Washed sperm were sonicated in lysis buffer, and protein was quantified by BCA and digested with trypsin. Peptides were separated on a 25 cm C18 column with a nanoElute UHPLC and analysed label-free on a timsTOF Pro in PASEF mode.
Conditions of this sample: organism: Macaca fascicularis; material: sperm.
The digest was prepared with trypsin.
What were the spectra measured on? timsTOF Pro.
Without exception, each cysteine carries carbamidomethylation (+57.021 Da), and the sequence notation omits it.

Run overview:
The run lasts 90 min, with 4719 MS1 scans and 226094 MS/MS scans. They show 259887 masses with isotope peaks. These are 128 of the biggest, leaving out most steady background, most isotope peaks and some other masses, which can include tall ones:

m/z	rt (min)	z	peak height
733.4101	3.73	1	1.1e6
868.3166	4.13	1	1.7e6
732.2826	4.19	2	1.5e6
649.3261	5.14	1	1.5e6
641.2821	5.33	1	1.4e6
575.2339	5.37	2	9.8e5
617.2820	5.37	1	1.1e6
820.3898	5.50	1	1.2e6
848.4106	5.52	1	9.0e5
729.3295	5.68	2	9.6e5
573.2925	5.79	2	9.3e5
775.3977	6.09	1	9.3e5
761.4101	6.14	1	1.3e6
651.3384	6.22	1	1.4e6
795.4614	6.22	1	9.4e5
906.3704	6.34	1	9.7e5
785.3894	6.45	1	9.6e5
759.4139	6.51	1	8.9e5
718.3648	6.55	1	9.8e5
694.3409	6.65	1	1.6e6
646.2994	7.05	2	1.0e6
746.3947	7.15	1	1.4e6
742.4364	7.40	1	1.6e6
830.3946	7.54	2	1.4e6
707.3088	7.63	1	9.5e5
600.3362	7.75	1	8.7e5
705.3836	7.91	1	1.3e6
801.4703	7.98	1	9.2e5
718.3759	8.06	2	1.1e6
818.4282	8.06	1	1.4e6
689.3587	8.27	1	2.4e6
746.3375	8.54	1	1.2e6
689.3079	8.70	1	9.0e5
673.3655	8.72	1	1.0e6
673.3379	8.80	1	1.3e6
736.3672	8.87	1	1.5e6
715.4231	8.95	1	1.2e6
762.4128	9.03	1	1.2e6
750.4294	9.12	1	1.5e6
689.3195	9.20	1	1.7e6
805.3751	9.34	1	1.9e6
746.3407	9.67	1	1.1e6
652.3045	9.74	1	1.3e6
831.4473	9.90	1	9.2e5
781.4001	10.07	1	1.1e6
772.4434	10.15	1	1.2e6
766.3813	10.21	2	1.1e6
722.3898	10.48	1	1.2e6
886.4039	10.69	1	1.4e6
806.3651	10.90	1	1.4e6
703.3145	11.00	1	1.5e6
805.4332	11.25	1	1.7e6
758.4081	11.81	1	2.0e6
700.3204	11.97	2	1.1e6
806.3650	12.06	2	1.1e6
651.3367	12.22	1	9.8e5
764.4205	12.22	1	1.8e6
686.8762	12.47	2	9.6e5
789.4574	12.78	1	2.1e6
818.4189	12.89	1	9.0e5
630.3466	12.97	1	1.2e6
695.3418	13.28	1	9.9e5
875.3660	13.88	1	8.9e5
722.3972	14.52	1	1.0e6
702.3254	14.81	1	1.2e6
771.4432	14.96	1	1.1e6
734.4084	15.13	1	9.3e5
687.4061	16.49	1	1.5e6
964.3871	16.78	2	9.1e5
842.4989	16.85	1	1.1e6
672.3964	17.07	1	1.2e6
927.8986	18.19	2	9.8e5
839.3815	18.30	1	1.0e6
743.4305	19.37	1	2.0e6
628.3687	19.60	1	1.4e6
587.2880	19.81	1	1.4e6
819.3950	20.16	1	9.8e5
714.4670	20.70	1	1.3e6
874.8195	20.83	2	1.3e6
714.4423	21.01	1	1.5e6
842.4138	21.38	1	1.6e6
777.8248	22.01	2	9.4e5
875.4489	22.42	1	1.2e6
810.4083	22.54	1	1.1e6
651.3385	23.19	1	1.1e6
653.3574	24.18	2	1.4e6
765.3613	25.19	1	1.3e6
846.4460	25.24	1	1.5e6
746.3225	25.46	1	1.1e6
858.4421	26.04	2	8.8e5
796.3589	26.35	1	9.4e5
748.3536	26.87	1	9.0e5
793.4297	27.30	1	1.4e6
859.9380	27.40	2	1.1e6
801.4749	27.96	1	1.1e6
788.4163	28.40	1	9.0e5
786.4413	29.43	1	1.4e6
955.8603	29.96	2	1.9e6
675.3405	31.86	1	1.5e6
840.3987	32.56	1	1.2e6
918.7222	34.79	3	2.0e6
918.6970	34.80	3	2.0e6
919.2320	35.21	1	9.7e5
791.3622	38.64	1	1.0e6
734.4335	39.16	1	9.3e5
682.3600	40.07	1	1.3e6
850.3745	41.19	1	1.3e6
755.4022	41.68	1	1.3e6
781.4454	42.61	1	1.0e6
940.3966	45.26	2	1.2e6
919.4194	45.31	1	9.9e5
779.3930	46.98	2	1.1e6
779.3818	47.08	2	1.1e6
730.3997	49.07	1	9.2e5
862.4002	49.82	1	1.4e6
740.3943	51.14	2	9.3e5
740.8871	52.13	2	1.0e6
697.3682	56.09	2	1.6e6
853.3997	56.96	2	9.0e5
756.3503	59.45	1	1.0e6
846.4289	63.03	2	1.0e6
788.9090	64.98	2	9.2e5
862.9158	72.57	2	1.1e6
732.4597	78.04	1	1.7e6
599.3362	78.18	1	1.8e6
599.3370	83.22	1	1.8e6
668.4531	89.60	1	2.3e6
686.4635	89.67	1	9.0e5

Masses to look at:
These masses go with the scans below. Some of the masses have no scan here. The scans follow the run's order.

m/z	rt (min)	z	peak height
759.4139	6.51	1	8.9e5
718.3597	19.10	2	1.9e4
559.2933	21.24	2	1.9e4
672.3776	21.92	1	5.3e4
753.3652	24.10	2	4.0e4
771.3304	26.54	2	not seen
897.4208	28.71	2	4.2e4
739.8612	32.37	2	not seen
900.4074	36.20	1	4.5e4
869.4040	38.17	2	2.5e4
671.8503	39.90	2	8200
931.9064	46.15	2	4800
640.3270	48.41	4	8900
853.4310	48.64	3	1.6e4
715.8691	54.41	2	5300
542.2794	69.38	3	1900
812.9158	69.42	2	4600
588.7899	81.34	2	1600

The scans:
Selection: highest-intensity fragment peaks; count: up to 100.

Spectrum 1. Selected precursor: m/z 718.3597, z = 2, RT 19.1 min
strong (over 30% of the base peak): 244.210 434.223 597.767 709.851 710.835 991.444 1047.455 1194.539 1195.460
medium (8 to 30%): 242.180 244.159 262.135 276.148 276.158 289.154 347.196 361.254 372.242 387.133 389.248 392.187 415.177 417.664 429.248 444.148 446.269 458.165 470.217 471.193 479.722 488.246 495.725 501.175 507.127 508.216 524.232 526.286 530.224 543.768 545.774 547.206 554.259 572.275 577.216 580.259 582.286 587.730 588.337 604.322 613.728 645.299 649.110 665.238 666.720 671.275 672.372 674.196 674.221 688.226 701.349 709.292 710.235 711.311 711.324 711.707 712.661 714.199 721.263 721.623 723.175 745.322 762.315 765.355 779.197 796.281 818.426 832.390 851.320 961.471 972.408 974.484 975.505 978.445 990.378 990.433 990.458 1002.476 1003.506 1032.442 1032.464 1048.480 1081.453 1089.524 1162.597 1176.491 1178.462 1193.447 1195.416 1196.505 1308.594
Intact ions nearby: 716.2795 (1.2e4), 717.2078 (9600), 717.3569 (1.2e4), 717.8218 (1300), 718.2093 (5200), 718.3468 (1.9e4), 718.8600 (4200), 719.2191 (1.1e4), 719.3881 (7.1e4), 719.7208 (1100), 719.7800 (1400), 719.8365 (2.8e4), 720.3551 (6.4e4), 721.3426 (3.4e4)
Peptide: KLFGPECGLSAEK (prob. 99%)
Ions assigned:
m/z 276.158: y2
m/z 347.196: y3
m/z 434.223: y4
m/z 604.322: y6
m/z 990.458: y9
m/z 495.725: y9^2
m/z 1047.455: y10
m/z 524.232: y10^2
m/z 1194.539: y11
m/z 597.767: y11^2
m/z 242.180: b2
m/z 389.248: b3
m/z 446.269: b4
m/z 672.372: b6
m/z 832.390: b7
m/z 1002.476: b9
m/z 1089.524: b10
m/z 645.299: b12^2
m/z 429.248: b4-NH3
m/z 526.286: b5-NH3
m/z 572.275: b11-NH3^2
m/z 361.254: a3
m/z 709.851: parent-NH3^2
m/z 444.148: int(GPEC)

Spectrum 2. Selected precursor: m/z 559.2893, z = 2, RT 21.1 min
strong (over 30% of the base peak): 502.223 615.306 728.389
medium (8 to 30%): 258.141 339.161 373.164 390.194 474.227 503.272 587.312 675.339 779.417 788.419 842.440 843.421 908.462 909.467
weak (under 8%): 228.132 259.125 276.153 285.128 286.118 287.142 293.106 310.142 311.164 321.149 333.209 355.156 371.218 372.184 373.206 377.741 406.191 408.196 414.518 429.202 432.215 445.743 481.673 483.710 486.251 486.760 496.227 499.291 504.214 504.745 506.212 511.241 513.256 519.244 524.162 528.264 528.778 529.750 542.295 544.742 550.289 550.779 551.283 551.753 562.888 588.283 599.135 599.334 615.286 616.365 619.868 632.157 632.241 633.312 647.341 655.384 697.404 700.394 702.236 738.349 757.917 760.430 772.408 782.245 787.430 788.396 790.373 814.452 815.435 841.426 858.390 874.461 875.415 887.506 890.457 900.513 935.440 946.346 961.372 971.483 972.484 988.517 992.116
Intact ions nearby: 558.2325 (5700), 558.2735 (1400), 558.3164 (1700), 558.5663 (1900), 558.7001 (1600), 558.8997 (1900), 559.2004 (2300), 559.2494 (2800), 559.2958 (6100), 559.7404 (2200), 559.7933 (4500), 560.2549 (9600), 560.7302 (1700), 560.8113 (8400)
Peptide: QVE[Dehydrated]YLINEK (prob. 55%)
Ions assigned:
m/z 276.153: y2
m/z 390.194: y3
m/z 503.272: y4
m/z 616.365: y5
m/z 779.417: y6
m/z 890.457: y7
m/z 228.132: b2
m/z 339.161: b3
m/z 502.223: b4
m/z 615.306: b5
m/z 728.389: b6
m/z 842.440: b7
m/z 971.483: b8
m/z 258.141: y2-H2O
m/z 259.125: y2-NH3
m/z 372.184: y3-H2O
m/z 373.164: y3-NH3
m/z 486.251: y4-NH3
m/z 599.334: y5-NH3
m/z 972.484: y8-NH3
m/z 486.760: y8-NH3^2
m/z 321.149: b3-H2O
m/z 311.164: a3
m/z 474.227: a4
m/z 587.312: a5
m/z 700.394: a6
m/z 550.289: parent-H2O^2
m/z 550.779: parent-NH3^2

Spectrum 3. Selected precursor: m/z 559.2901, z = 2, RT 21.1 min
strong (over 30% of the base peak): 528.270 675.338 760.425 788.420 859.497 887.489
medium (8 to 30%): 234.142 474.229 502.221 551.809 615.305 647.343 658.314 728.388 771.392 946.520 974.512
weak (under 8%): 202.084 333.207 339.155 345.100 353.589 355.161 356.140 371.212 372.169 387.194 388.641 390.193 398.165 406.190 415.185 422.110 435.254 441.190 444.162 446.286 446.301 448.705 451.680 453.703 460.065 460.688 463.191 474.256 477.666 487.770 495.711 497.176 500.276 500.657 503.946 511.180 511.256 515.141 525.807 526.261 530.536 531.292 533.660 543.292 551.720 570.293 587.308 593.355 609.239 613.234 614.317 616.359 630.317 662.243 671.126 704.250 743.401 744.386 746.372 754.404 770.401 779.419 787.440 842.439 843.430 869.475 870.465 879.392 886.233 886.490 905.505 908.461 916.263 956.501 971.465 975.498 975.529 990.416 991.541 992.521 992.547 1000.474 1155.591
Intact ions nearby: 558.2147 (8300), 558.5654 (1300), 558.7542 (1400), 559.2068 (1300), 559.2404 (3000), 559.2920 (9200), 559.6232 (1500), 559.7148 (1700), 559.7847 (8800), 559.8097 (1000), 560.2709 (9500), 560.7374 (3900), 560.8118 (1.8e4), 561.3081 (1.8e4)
Peptide: no confident match

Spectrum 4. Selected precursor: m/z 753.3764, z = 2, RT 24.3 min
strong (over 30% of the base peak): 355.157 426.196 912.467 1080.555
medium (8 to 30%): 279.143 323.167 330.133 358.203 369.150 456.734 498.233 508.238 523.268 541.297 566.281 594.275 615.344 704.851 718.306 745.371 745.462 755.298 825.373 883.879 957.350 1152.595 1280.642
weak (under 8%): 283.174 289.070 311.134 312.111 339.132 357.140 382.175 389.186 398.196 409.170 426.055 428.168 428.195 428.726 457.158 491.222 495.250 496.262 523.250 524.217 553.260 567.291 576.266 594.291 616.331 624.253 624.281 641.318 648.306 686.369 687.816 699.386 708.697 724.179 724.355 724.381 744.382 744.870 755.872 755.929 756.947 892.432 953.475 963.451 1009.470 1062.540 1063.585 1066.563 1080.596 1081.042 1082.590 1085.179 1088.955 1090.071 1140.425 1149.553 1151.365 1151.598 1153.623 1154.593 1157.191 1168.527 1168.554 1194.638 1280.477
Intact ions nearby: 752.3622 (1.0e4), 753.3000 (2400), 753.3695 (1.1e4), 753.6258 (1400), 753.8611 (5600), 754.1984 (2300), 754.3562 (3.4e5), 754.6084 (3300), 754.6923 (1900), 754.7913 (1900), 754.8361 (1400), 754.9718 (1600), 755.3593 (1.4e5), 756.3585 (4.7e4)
Peptide: PQEAPAPEASAVGGPK (prob. 99%)
Ions assigned:
m/z 358.203: y4
m/z 615.344: y7
m/z 686.369: y8
m/z 912.467: y10
m/z 456.734: y10^2
m/z 1080.555: y12
m/z 1151.598: y13
m/z 1280.642: y14
m/z 704.851: y15^2
m/z 355.157: b3
m/z 426.196: b4
m/z 523.250: b5
m/z 594.291: b6
m/z 283.174: y3-H2O
m/z 1062.540: y12-H2O
m/z 567.291: y13-H2O^2
m/z 409.170: b4-NH3
m/z 576.266: b6-H2O
m/z 495.250: a5
m/z 744.382: parent-H2O^2
m/z 744.870: parent-NH3^2
m/z 553.260: int(PAPEAS)

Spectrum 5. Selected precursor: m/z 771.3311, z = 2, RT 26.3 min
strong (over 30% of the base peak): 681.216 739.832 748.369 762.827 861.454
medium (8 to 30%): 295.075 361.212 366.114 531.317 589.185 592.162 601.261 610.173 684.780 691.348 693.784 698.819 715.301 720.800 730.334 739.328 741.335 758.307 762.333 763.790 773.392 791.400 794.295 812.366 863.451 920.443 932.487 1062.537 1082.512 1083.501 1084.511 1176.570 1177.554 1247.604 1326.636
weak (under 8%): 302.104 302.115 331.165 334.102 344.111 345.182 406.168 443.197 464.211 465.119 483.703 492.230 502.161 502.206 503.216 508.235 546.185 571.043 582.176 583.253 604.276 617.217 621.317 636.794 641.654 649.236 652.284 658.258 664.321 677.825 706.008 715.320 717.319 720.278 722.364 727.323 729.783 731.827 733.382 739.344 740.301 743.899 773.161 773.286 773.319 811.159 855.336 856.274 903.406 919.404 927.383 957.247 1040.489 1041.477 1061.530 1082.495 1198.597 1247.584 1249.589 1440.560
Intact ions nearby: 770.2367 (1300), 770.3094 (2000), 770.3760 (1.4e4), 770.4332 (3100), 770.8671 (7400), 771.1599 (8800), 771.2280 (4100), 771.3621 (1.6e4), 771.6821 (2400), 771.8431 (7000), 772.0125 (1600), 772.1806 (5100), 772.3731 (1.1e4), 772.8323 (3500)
Peptide: M[Oxidation]M[Oxidation]ADEALGCGLVSR (prob. 99%)
Ions assigned:
m/z 361.212: y3
m/z 531.317: y5
m/z 691.348: y6
m/z 748.369: y7
m/z 861.454: y8
m/z 932.487: y9
m/z 1061.530: y10
m/z 1176.570: y11
m/z 1247.604: y12
m/z 295.075: b2
m/z 366.114: b3
m/z 610.173: b5
m/z 681.216: b6
m/z 794.295: b7
m/z 302.115: b3-CH4SO
m/z 592.162: b5-H2O
m/z 617.217: b6-CH4SO
m/z 762.333: parent-H2O^2
m/z 762.827: parent-NH3^2
m/z 334.102: int(M[Oxidation]AD)

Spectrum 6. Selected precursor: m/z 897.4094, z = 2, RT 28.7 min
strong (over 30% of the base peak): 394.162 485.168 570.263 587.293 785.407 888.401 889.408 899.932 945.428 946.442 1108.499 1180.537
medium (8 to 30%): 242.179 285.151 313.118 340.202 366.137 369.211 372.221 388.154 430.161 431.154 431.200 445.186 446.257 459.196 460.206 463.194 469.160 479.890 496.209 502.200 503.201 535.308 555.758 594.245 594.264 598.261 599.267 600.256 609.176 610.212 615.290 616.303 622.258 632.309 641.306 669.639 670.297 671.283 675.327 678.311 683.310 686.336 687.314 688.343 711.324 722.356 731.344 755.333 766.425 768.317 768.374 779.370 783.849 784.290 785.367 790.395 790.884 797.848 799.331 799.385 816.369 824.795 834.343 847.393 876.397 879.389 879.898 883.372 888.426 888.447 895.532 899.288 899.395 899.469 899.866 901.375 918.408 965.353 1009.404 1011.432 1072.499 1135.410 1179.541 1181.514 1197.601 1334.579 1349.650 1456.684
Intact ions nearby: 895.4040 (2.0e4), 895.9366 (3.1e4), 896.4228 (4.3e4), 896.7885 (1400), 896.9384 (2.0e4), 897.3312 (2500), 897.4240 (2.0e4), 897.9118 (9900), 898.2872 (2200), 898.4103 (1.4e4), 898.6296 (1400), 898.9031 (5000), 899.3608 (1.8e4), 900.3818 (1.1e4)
Peptide: QVGCGIAYCPNQDALK (prob. 99%)
Ions assigned:
m/z 446.257: y4
m/z 688.343: y6
m/z 785.407: y7
m/z 945.428: y8
m/z 1108.499: y9
m/z 1179.541: y10
m/z 1349.650: y12
m/z 675.327: y12^2
m/z 755.333: y13^2
m/z 783.849: y14^2
m/z 285.151: b3
m/z 445.186: b4
m/z 502.200: b5
m/z 615.290: b6
m/z 686.336: b7
m/z 1009.404: b9
m/z 768.374: y7-NH3
m/z 485.168: b5-NH3
m/z 598.261: b6-NH3
m/z 587.293: a6
m/z 888.426: parent-H2O^2
m/z 1180.537: y10 isotope

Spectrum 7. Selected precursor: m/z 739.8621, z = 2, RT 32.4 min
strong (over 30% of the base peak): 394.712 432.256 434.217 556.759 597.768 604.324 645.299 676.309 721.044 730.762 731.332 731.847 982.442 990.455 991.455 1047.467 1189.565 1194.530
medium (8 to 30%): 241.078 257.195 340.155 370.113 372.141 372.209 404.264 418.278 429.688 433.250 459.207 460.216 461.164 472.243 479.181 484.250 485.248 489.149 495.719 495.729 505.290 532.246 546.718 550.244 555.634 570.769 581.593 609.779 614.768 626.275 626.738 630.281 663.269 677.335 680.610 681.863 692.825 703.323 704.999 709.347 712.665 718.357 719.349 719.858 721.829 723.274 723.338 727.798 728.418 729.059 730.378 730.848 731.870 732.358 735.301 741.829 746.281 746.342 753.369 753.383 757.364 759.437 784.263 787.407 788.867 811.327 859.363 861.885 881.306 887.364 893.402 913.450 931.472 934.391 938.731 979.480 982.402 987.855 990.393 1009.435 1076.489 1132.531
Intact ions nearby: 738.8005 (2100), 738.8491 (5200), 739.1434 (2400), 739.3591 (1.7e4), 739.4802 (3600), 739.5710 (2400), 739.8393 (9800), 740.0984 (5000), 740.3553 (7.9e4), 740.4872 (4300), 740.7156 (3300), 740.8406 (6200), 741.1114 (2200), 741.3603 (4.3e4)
Against scan 1, the neutral mass is about 43.00 Da heavier. Recurring here: that scan's y4, y6, y9, y9^2, y10, y11 and y11^2. Moved by the same mass: that scan's b3 to 432.256, b10 to 1132.531.
Peptide: K[Carbamyl]LFGPECGLSAEK (prob. 90%)
Ions assigned:
m/z 434.217: y4
m/z 604.324: y6
m/z 893.402: y8
m/z 990.455: y9
m/z 495.729: y9^2
m/z 1047.467: y10
m/z 1194.530: y11
m/z 597.768: y11^2
m/z 432.256: b3
m/z 1132.531: b10
m/z 746.342: y7-H2O
m/z 645.299: y12-H2O^2
m/z 472.243: b4-NH3
m/z 429.688: b7-NH3^2
m/z 257.195: a2
m/z 404.264: a3
m/z 730.848: parent-H2O^2
m/z 991.455: y9 isotope

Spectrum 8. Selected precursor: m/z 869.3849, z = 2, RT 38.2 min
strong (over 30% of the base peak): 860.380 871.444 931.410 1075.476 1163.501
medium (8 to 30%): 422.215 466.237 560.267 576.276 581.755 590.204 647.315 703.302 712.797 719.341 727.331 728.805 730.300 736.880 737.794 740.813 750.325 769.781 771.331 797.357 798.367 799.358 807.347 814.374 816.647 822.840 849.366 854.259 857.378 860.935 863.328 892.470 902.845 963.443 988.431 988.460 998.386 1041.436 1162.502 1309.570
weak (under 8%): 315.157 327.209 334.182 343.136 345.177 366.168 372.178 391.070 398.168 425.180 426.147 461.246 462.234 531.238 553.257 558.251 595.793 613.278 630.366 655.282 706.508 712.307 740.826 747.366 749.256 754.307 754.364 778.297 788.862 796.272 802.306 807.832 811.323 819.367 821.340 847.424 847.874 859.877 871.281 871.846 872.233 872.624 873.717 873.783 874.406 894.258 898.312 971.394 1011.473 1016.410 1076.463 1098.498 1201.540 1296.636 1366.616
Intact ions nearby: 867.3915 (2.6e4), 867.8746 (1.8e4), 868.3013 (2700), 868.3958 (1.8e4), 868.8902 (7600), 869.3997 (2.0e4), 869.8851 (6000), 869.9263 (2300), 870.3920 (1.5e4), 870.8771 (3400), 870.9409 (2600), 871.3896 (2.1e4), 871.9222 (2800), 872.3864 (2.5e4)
Peptide: GSLGGGFSSGGFSSGSFSR (prob. 99%)
Ions assigned:
m/z 727.331: y7
m/z 874.406: y8
m/z 931.410: y9
m/z 988.460: y10
m/z 1075.476: y11
m/z 1162.502: y12
m/z 581.755: y12^2
m/z 1309.570: y13
m/z 655.282: y13^2
m/z 1366.616: y14
m/z 712.307: y15^2
m/z 740.826: y16^2
m/z 797.357: y17^2
m/z 372.178: b5
m/z 576.276: b7
m/z 750.325: b9
m/z 807.347: b10
m/z 1011.473: b12
m/z 1098.498: b13
m/z 857.378: y8-NH3
m/z 703.302: y15-H2O^2
m/z 788.862: y17-NH3^2
m/z 860.380: parent-H2O^2

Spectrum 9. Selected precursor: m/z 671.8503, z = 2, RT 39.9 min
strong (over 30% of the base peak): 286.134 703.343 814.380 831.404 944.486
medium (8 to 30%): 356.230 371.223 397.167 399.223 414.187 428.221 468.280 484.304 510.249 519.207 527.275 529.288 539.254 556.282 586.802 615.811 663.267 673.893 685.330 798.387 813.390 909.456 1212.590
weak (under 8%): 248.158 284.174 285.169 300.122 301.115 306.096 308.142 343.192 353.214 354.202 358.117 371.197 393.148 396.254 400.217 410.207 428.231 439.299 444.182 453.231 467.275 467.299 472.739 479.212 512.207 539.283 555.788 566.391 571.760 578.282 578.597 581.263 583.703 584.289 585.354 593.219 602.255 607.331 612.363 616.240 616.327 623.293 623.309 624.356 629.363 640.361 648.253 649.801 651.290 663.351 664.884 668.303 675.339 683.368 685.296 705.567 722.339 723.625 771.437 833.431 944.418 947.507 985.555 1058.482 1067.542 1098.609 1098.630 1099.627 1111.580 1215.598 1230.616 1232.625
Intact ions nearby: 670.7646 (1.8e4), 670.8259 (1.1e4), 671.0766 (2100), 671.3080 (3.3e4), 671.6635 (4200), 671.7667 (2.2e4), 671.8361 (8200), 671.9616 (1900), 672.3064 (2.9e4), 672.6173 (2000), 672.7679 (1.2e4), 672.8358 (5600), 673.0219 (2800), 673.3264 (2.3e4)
Peptide: IGDLLQFQGSHK (prob. 99%)
Ions assigned:
m/z 284.174: y2
m/z 371.197: y3
m/z 428.221: y4
m/z 556.282: y5
m/z 703.343: y6
m/z 831.404: y7
m/z 944.486: y8
m/z 472.739: y8^2
m/z 529.288: y9^2
m/z 586.802: y10^2
m/z 286.134: b3
m/z 399.223: b4
m/z 640.361: b6
m/z 410.207: y4-H2O
m/z 539.254: y5-NH3
m/z 685.330: y6-H2O
m/z 813.390: y7-H2O
m/z 814.380: y7-NH3
m/z 578.282: y10-NH3^2
m/z 1212.590: y11-NH3
m/z 371.223: a4
m/z 612.363: a6
m/z 663.351: parent-NH3^2

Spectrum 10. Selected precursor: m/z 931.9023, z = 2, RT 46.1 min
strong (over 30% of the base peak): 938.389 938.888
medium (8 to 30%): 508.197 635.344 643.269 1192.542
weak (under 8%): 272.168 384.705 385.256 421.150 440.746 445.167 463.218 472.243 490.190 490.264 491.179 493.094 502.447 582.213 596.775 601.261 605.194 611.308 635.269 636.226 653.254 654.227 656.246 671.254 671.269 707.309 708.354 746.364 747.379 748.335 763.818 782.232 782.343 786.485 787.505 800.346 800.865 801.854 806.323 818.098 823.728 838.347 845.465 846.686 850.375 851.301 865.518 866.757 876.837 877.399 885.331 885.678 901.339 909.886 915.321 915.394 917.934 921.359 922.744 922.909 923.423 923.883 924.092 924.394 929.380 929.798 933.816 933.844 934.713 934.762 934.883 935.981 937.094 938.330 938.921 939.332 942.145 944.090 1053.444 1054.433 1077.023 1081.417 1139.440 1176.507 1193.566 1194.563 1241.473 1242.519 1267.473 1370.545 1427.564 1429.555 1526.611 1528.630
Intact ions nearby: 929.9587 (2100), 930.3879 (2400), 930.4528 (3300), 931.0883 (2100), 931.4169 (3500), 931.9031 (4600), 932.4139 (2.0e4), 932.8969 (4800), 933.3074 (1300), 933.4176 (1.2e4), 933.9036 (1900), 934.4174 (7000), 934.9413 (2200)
Peptide: YTENYPCYHSYLPR (prob. 80%)
Ions assigned:
m/z 272.168: y2
m/z 385.256: y3
m/z 635.344: y5
m/z 1192.542: y9
m/z 596.775: y9^2
m/z 850.375: y13^2
m/z 508.197: b4
m/z 671.269: b5
m/z 490.190: b4-H2O
m/z 491.179: b4-NH3
m/z 653.254: b5-H2O
m/z 654.227: b5-NH3
m/z 643.269: a5
m/z 922.909: parent-H2O^2

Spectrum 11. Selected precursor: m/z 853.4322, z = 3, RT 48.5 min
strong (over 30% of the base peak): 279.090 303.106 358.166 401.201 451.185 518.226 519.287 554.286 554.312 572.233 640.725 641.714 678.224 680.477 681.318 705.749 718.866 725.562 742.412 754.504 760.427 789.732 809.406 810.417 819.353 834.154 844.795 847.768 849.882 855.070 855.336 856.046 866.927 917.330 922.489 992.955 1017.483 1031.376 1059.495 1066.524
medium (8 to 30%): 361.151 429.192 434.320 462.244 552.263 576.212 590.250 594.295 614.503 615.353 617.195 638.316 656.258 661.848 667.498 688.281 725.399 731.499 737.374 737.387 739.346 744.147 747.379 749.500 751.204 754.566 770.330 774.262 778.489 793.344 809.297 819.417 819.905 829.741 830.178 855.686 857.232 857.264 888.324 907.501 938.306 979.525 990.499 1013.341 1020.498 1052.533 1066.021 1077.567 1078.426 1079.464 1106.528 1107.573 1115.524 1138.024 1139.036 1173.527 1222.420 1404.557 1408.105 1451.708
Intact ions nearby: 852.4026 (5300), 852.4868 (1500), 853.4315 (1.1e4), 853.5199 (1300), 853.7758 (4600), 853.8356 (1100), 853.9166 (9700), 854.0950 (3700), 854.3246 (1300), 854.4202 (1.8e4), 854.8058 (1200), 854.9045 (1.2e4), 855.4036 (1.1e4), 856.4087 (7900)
Peptide: ATVRPPDQLELTDAELKEEFTR (prob. 90%)
Ions assigned:
m/z 681.318: y5
m/z 809.406: y6
m/z 922.489: y7
m/z 1066.021: y18^2
m/z 737.387: b7
m/z 1107.573: b10
m/z 554.286: b10^2
m/z 718.866: b13^2
m/z 866.927: b16-NH3^2
m/z 1066.524: y18^2 isotope

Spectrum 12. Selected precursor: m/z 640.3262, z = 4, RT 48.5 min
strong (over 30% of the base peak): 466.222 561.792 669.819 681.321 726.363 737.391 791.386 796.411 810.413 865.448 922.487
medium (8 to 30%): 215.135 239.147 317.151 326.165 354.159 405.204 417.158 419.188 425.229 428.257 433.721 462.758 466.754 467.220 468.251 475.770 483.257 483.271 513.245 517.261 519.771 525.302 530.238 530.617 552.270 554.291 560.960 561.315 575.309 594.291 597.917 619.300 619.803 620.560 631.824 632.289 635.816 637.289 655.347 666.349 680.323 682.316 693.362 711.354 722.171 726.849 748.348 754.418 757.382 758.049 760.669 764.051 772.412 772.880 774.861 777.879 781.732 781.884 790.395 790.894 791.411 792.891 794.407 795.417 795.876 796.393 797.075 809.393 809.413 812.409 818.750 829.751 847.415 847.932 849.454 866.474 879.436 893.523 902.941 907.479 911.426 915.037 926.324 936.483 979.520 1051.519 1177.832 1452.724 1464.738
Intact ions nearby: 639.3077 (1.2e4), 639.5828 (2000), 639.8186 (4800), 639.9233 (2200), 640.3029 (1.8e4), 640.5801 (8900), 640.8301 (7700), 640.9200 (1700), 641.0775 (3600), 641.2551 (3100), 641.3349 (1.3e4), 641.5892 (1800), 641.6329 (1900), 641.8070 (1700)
Same neutral mass as scan 11, in a different charge state and at about the same time. Recurring here: scan 11's b7, b10^2, y5, y6 and y7.
Peptide: ATVRPPDQLELTDAELKEEFTR (prob. 99%)
Ions assigned:
m/z 552.270: y4
m/z 681.321: y5
m/z 809.413: y6
m/z 405.204: y6^2
m/z 922.487: y7
m/z 1051.519: y8
m/z 561.792: y9^2
m/z 619.300: y10^2
m/z 669.819: y11^2
m/z 726.363: y12^2
m/z 790.894: y13^2
m/z 847.415: y14^2
m/z 829.751: y21^3
m/z 428.257: b4
m/z 525.302: b5
m/z 737.391: b7
m/z 865.448: b8
m/z 554.291: b10^2
m/z 795.417: b21^3
m/z 791.411: y6-H2O
m/z 517.261: y8-H2O^2
m/z 781.884: y13-H2O^2
m/z 902.941: y15-NH3^2
m/z 810.413: b15-NH3^2
m/z 635.816: parent-H2O^4
m/z 417.158: int(TDAE)
m/z 680.323: int(PPDQLE)
m/z 619.803: y10^2 isotope

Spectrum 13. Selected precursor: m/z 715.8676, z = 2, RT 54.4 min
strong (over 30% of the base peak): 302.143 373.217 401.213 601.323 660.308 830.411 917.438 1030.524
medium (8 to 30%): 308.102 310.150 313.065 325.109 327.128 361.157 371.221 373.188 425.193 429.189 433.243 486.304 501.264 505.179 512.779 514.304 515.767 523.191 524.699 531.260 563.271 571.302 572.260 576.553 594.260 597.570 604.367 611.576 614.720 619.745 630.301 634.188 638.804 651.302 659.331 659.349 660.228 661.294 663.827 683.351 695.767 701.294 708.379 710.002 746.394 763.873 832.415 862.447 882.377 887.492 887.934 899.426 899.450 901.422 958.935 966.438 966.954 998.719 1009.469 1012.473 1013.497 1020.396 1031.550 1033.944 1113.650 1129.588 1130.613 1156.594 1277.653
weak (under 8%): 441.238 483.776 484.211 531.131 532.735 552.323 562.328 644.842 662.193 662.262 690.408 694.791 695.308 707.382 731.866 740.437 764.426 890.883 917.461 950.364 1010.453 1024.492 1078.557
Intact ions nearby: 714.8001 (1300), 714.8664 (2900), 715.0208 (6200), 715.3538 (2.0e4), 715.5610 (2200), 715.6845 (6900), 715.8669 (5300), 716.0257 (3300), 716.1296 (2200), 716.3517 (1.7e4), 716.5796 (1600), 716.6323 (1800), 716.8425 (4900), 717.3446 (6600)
Peptide: PGFVLSGLECVPR (prob. 85%)
Ions assigned:
m/z 531.260: y4
m/z 660.308: y5
m/z 830.411: y7
m/z 917.461: y8
m/z 1030.524: y9
m/z 515.767: y9^2
m/z 1129.588: y10
m/z 302.143: b3
m/z 401.213: b4
m/z 514.304: b5
m/z 601.323: b6
m/z 899.450: y8-H2O
m/z 1013.497: y9-NH3
m/z 373.217: a4
m/z 486.304: a5

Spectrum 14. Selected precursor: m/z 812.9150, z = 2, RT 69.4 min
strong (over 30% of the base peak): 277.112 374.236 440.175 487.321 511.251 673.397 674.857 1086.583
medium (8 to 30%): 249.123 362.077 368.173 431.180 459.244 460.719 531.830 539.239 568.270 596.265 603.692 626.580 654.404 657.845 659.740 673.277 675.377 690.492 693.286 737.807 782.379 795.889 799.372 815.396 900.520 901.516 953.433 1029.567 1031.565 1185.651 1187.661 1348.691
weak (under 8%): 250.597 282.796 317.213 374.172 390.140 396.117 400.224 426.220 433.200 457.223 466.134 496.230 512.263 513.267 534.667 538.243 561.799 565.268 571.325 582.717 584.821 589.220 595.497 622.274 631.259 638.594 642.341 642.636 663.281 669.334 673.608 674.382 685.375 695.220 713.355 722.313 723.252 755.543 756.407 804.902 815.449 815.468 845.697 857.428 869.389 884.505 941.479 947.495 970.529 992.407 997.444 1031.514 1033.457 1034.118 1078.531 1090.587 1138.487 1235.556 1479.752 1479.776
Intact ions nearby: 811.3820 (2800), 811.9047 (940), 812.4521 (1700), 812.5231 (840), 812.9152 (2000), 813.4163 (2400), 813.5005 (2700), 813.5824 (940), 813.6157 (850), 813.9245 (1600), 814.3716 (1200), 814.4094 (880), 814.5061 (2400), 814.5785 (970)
Peptide: FEYVGENIWLGGIK (prob. 99%)
Ions assigned:
m/z 317.213: y3
m/z 374.236: y4
m/z 487.321: y5
m/z 673.397: y6
m/z 900.520: y8
m/z 1029.567: y9
m/z 1086.583: y10
m/z 1185.651: y11
m/z 674.857: y12^2
m/z 277.112: b2
m/z 440.175: b3
m/z 539.239: b4
m/z 596.265: b5
m/z 584.821: y11-NH3^2
m/z 249.123: a2
m/z 511.251: a4
m/z 568.270: a5

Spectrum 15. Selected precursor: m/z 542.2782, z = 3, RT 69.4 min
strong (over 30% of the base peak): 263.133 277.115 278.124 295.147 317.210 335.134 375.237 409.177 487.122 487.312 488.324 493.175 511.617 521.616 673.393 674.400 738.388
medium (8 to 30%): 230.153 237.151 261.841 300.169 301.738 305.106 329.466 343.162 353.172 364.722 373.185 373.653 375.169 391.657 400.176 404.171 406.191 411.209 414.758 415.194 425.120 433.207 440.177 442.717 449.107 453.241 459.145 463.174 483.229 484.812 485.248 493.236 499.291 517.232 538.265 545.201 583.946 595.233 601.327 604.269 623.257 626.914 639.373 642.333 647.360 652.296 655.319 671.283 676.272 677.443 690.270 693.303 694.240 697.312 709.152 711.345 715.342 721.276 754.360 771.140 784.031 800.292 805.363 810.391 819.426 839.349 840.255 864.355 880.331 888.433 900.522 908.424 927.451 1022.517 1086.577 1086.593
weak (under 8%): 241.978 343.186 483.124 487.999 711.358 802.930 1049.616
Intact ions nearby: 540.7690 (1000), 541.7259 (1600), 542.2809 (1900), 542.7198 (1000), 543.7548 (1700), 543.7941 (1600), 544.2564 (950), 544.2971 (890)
The same neutral mass as scan 14, at another charge and at about the same time. Recurring here: scan 14's b2, b3, y3, y5, y6, y8 and y10.
Peptide: FEYVGENIWLGGIK (prob. 85%)
Ions assigned:
m/z 317.210: y3
m/z 487.312: y5
m/z 673.393: y6
m/z 900.522: y8
m/z 1086.593: y10
m/z 277.115: b2
m/z 440.177: b3
m/z 839.349: b7

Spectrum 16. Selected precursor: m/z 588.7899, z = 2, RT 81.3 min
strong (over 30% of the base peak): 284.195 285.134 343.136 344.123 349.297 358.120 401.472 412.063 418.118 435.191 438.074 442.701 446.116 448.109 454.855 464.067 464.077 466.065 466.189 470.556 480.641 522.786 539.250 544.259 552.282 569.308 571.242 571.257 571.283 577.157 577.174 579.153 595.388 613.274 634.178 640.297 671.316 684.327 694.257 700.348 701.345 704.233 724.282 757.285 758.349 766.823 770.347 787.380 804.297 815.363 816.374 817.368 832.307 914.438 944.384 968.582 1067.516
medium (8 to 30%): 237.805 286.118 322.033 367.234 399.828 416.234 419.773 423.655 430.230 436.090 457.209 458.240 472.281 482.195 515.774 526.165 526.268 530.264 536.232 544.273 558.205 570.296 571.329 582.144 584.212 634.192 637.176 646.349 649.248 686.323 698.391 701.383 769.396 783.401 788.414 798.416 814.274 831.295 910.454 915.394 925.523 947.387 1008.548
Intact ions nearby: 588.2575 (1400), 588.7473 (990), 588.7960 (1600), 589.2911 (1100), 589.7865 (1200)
Peptide: MLLDPMGGIVM (prob. 30%)
Ions assigned:
m/z 570.296: b5
m/z 701.345: b6
m/z 758.349: b7
m/z 815.363: b8
m/z 914.438: y9-H2O
m/z 552.282: b5-H2O
m/z 910.454: b9-H2O
m/z 787.380: a8

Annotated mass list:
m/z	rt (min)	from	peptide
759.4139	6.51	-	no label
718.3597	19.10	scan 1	KLFGPECGLSAEK
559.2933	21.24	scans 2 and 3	QVE[Dehydrated]YLINEK (uncertain)
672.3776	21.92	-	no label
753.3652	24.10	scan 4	PQEAPAPEASAVGGPK
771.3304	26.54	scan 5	M[Oxidation]M[Oxidation]ADEALGCGLVSR
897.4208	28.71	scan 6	QVGCGIAYCPNQDALK
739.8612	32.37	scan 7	K[Carbamyl]LFGPECGLSAEK
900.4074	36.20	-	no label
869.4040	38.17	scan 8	GSLGGGFSSGGFSSGSFSR
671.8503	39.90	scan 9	IGDLLQFQGSHK
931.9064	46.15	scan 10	YTENYPCYHSYLPR (uncertain)
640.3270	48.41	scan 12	ATVRPPDQLELTDAELKEEFTR
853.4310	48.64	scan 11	ATVRPPDQLELTDAELKEEFTR
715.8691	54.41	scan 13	PGFVLSGLECVPR
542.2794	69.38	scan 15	FEYVGENIWLGGIK
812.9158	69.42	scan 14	FEYVGENIWLGGIK
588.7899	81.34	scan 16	MLLDPMGGIVM (only a guess)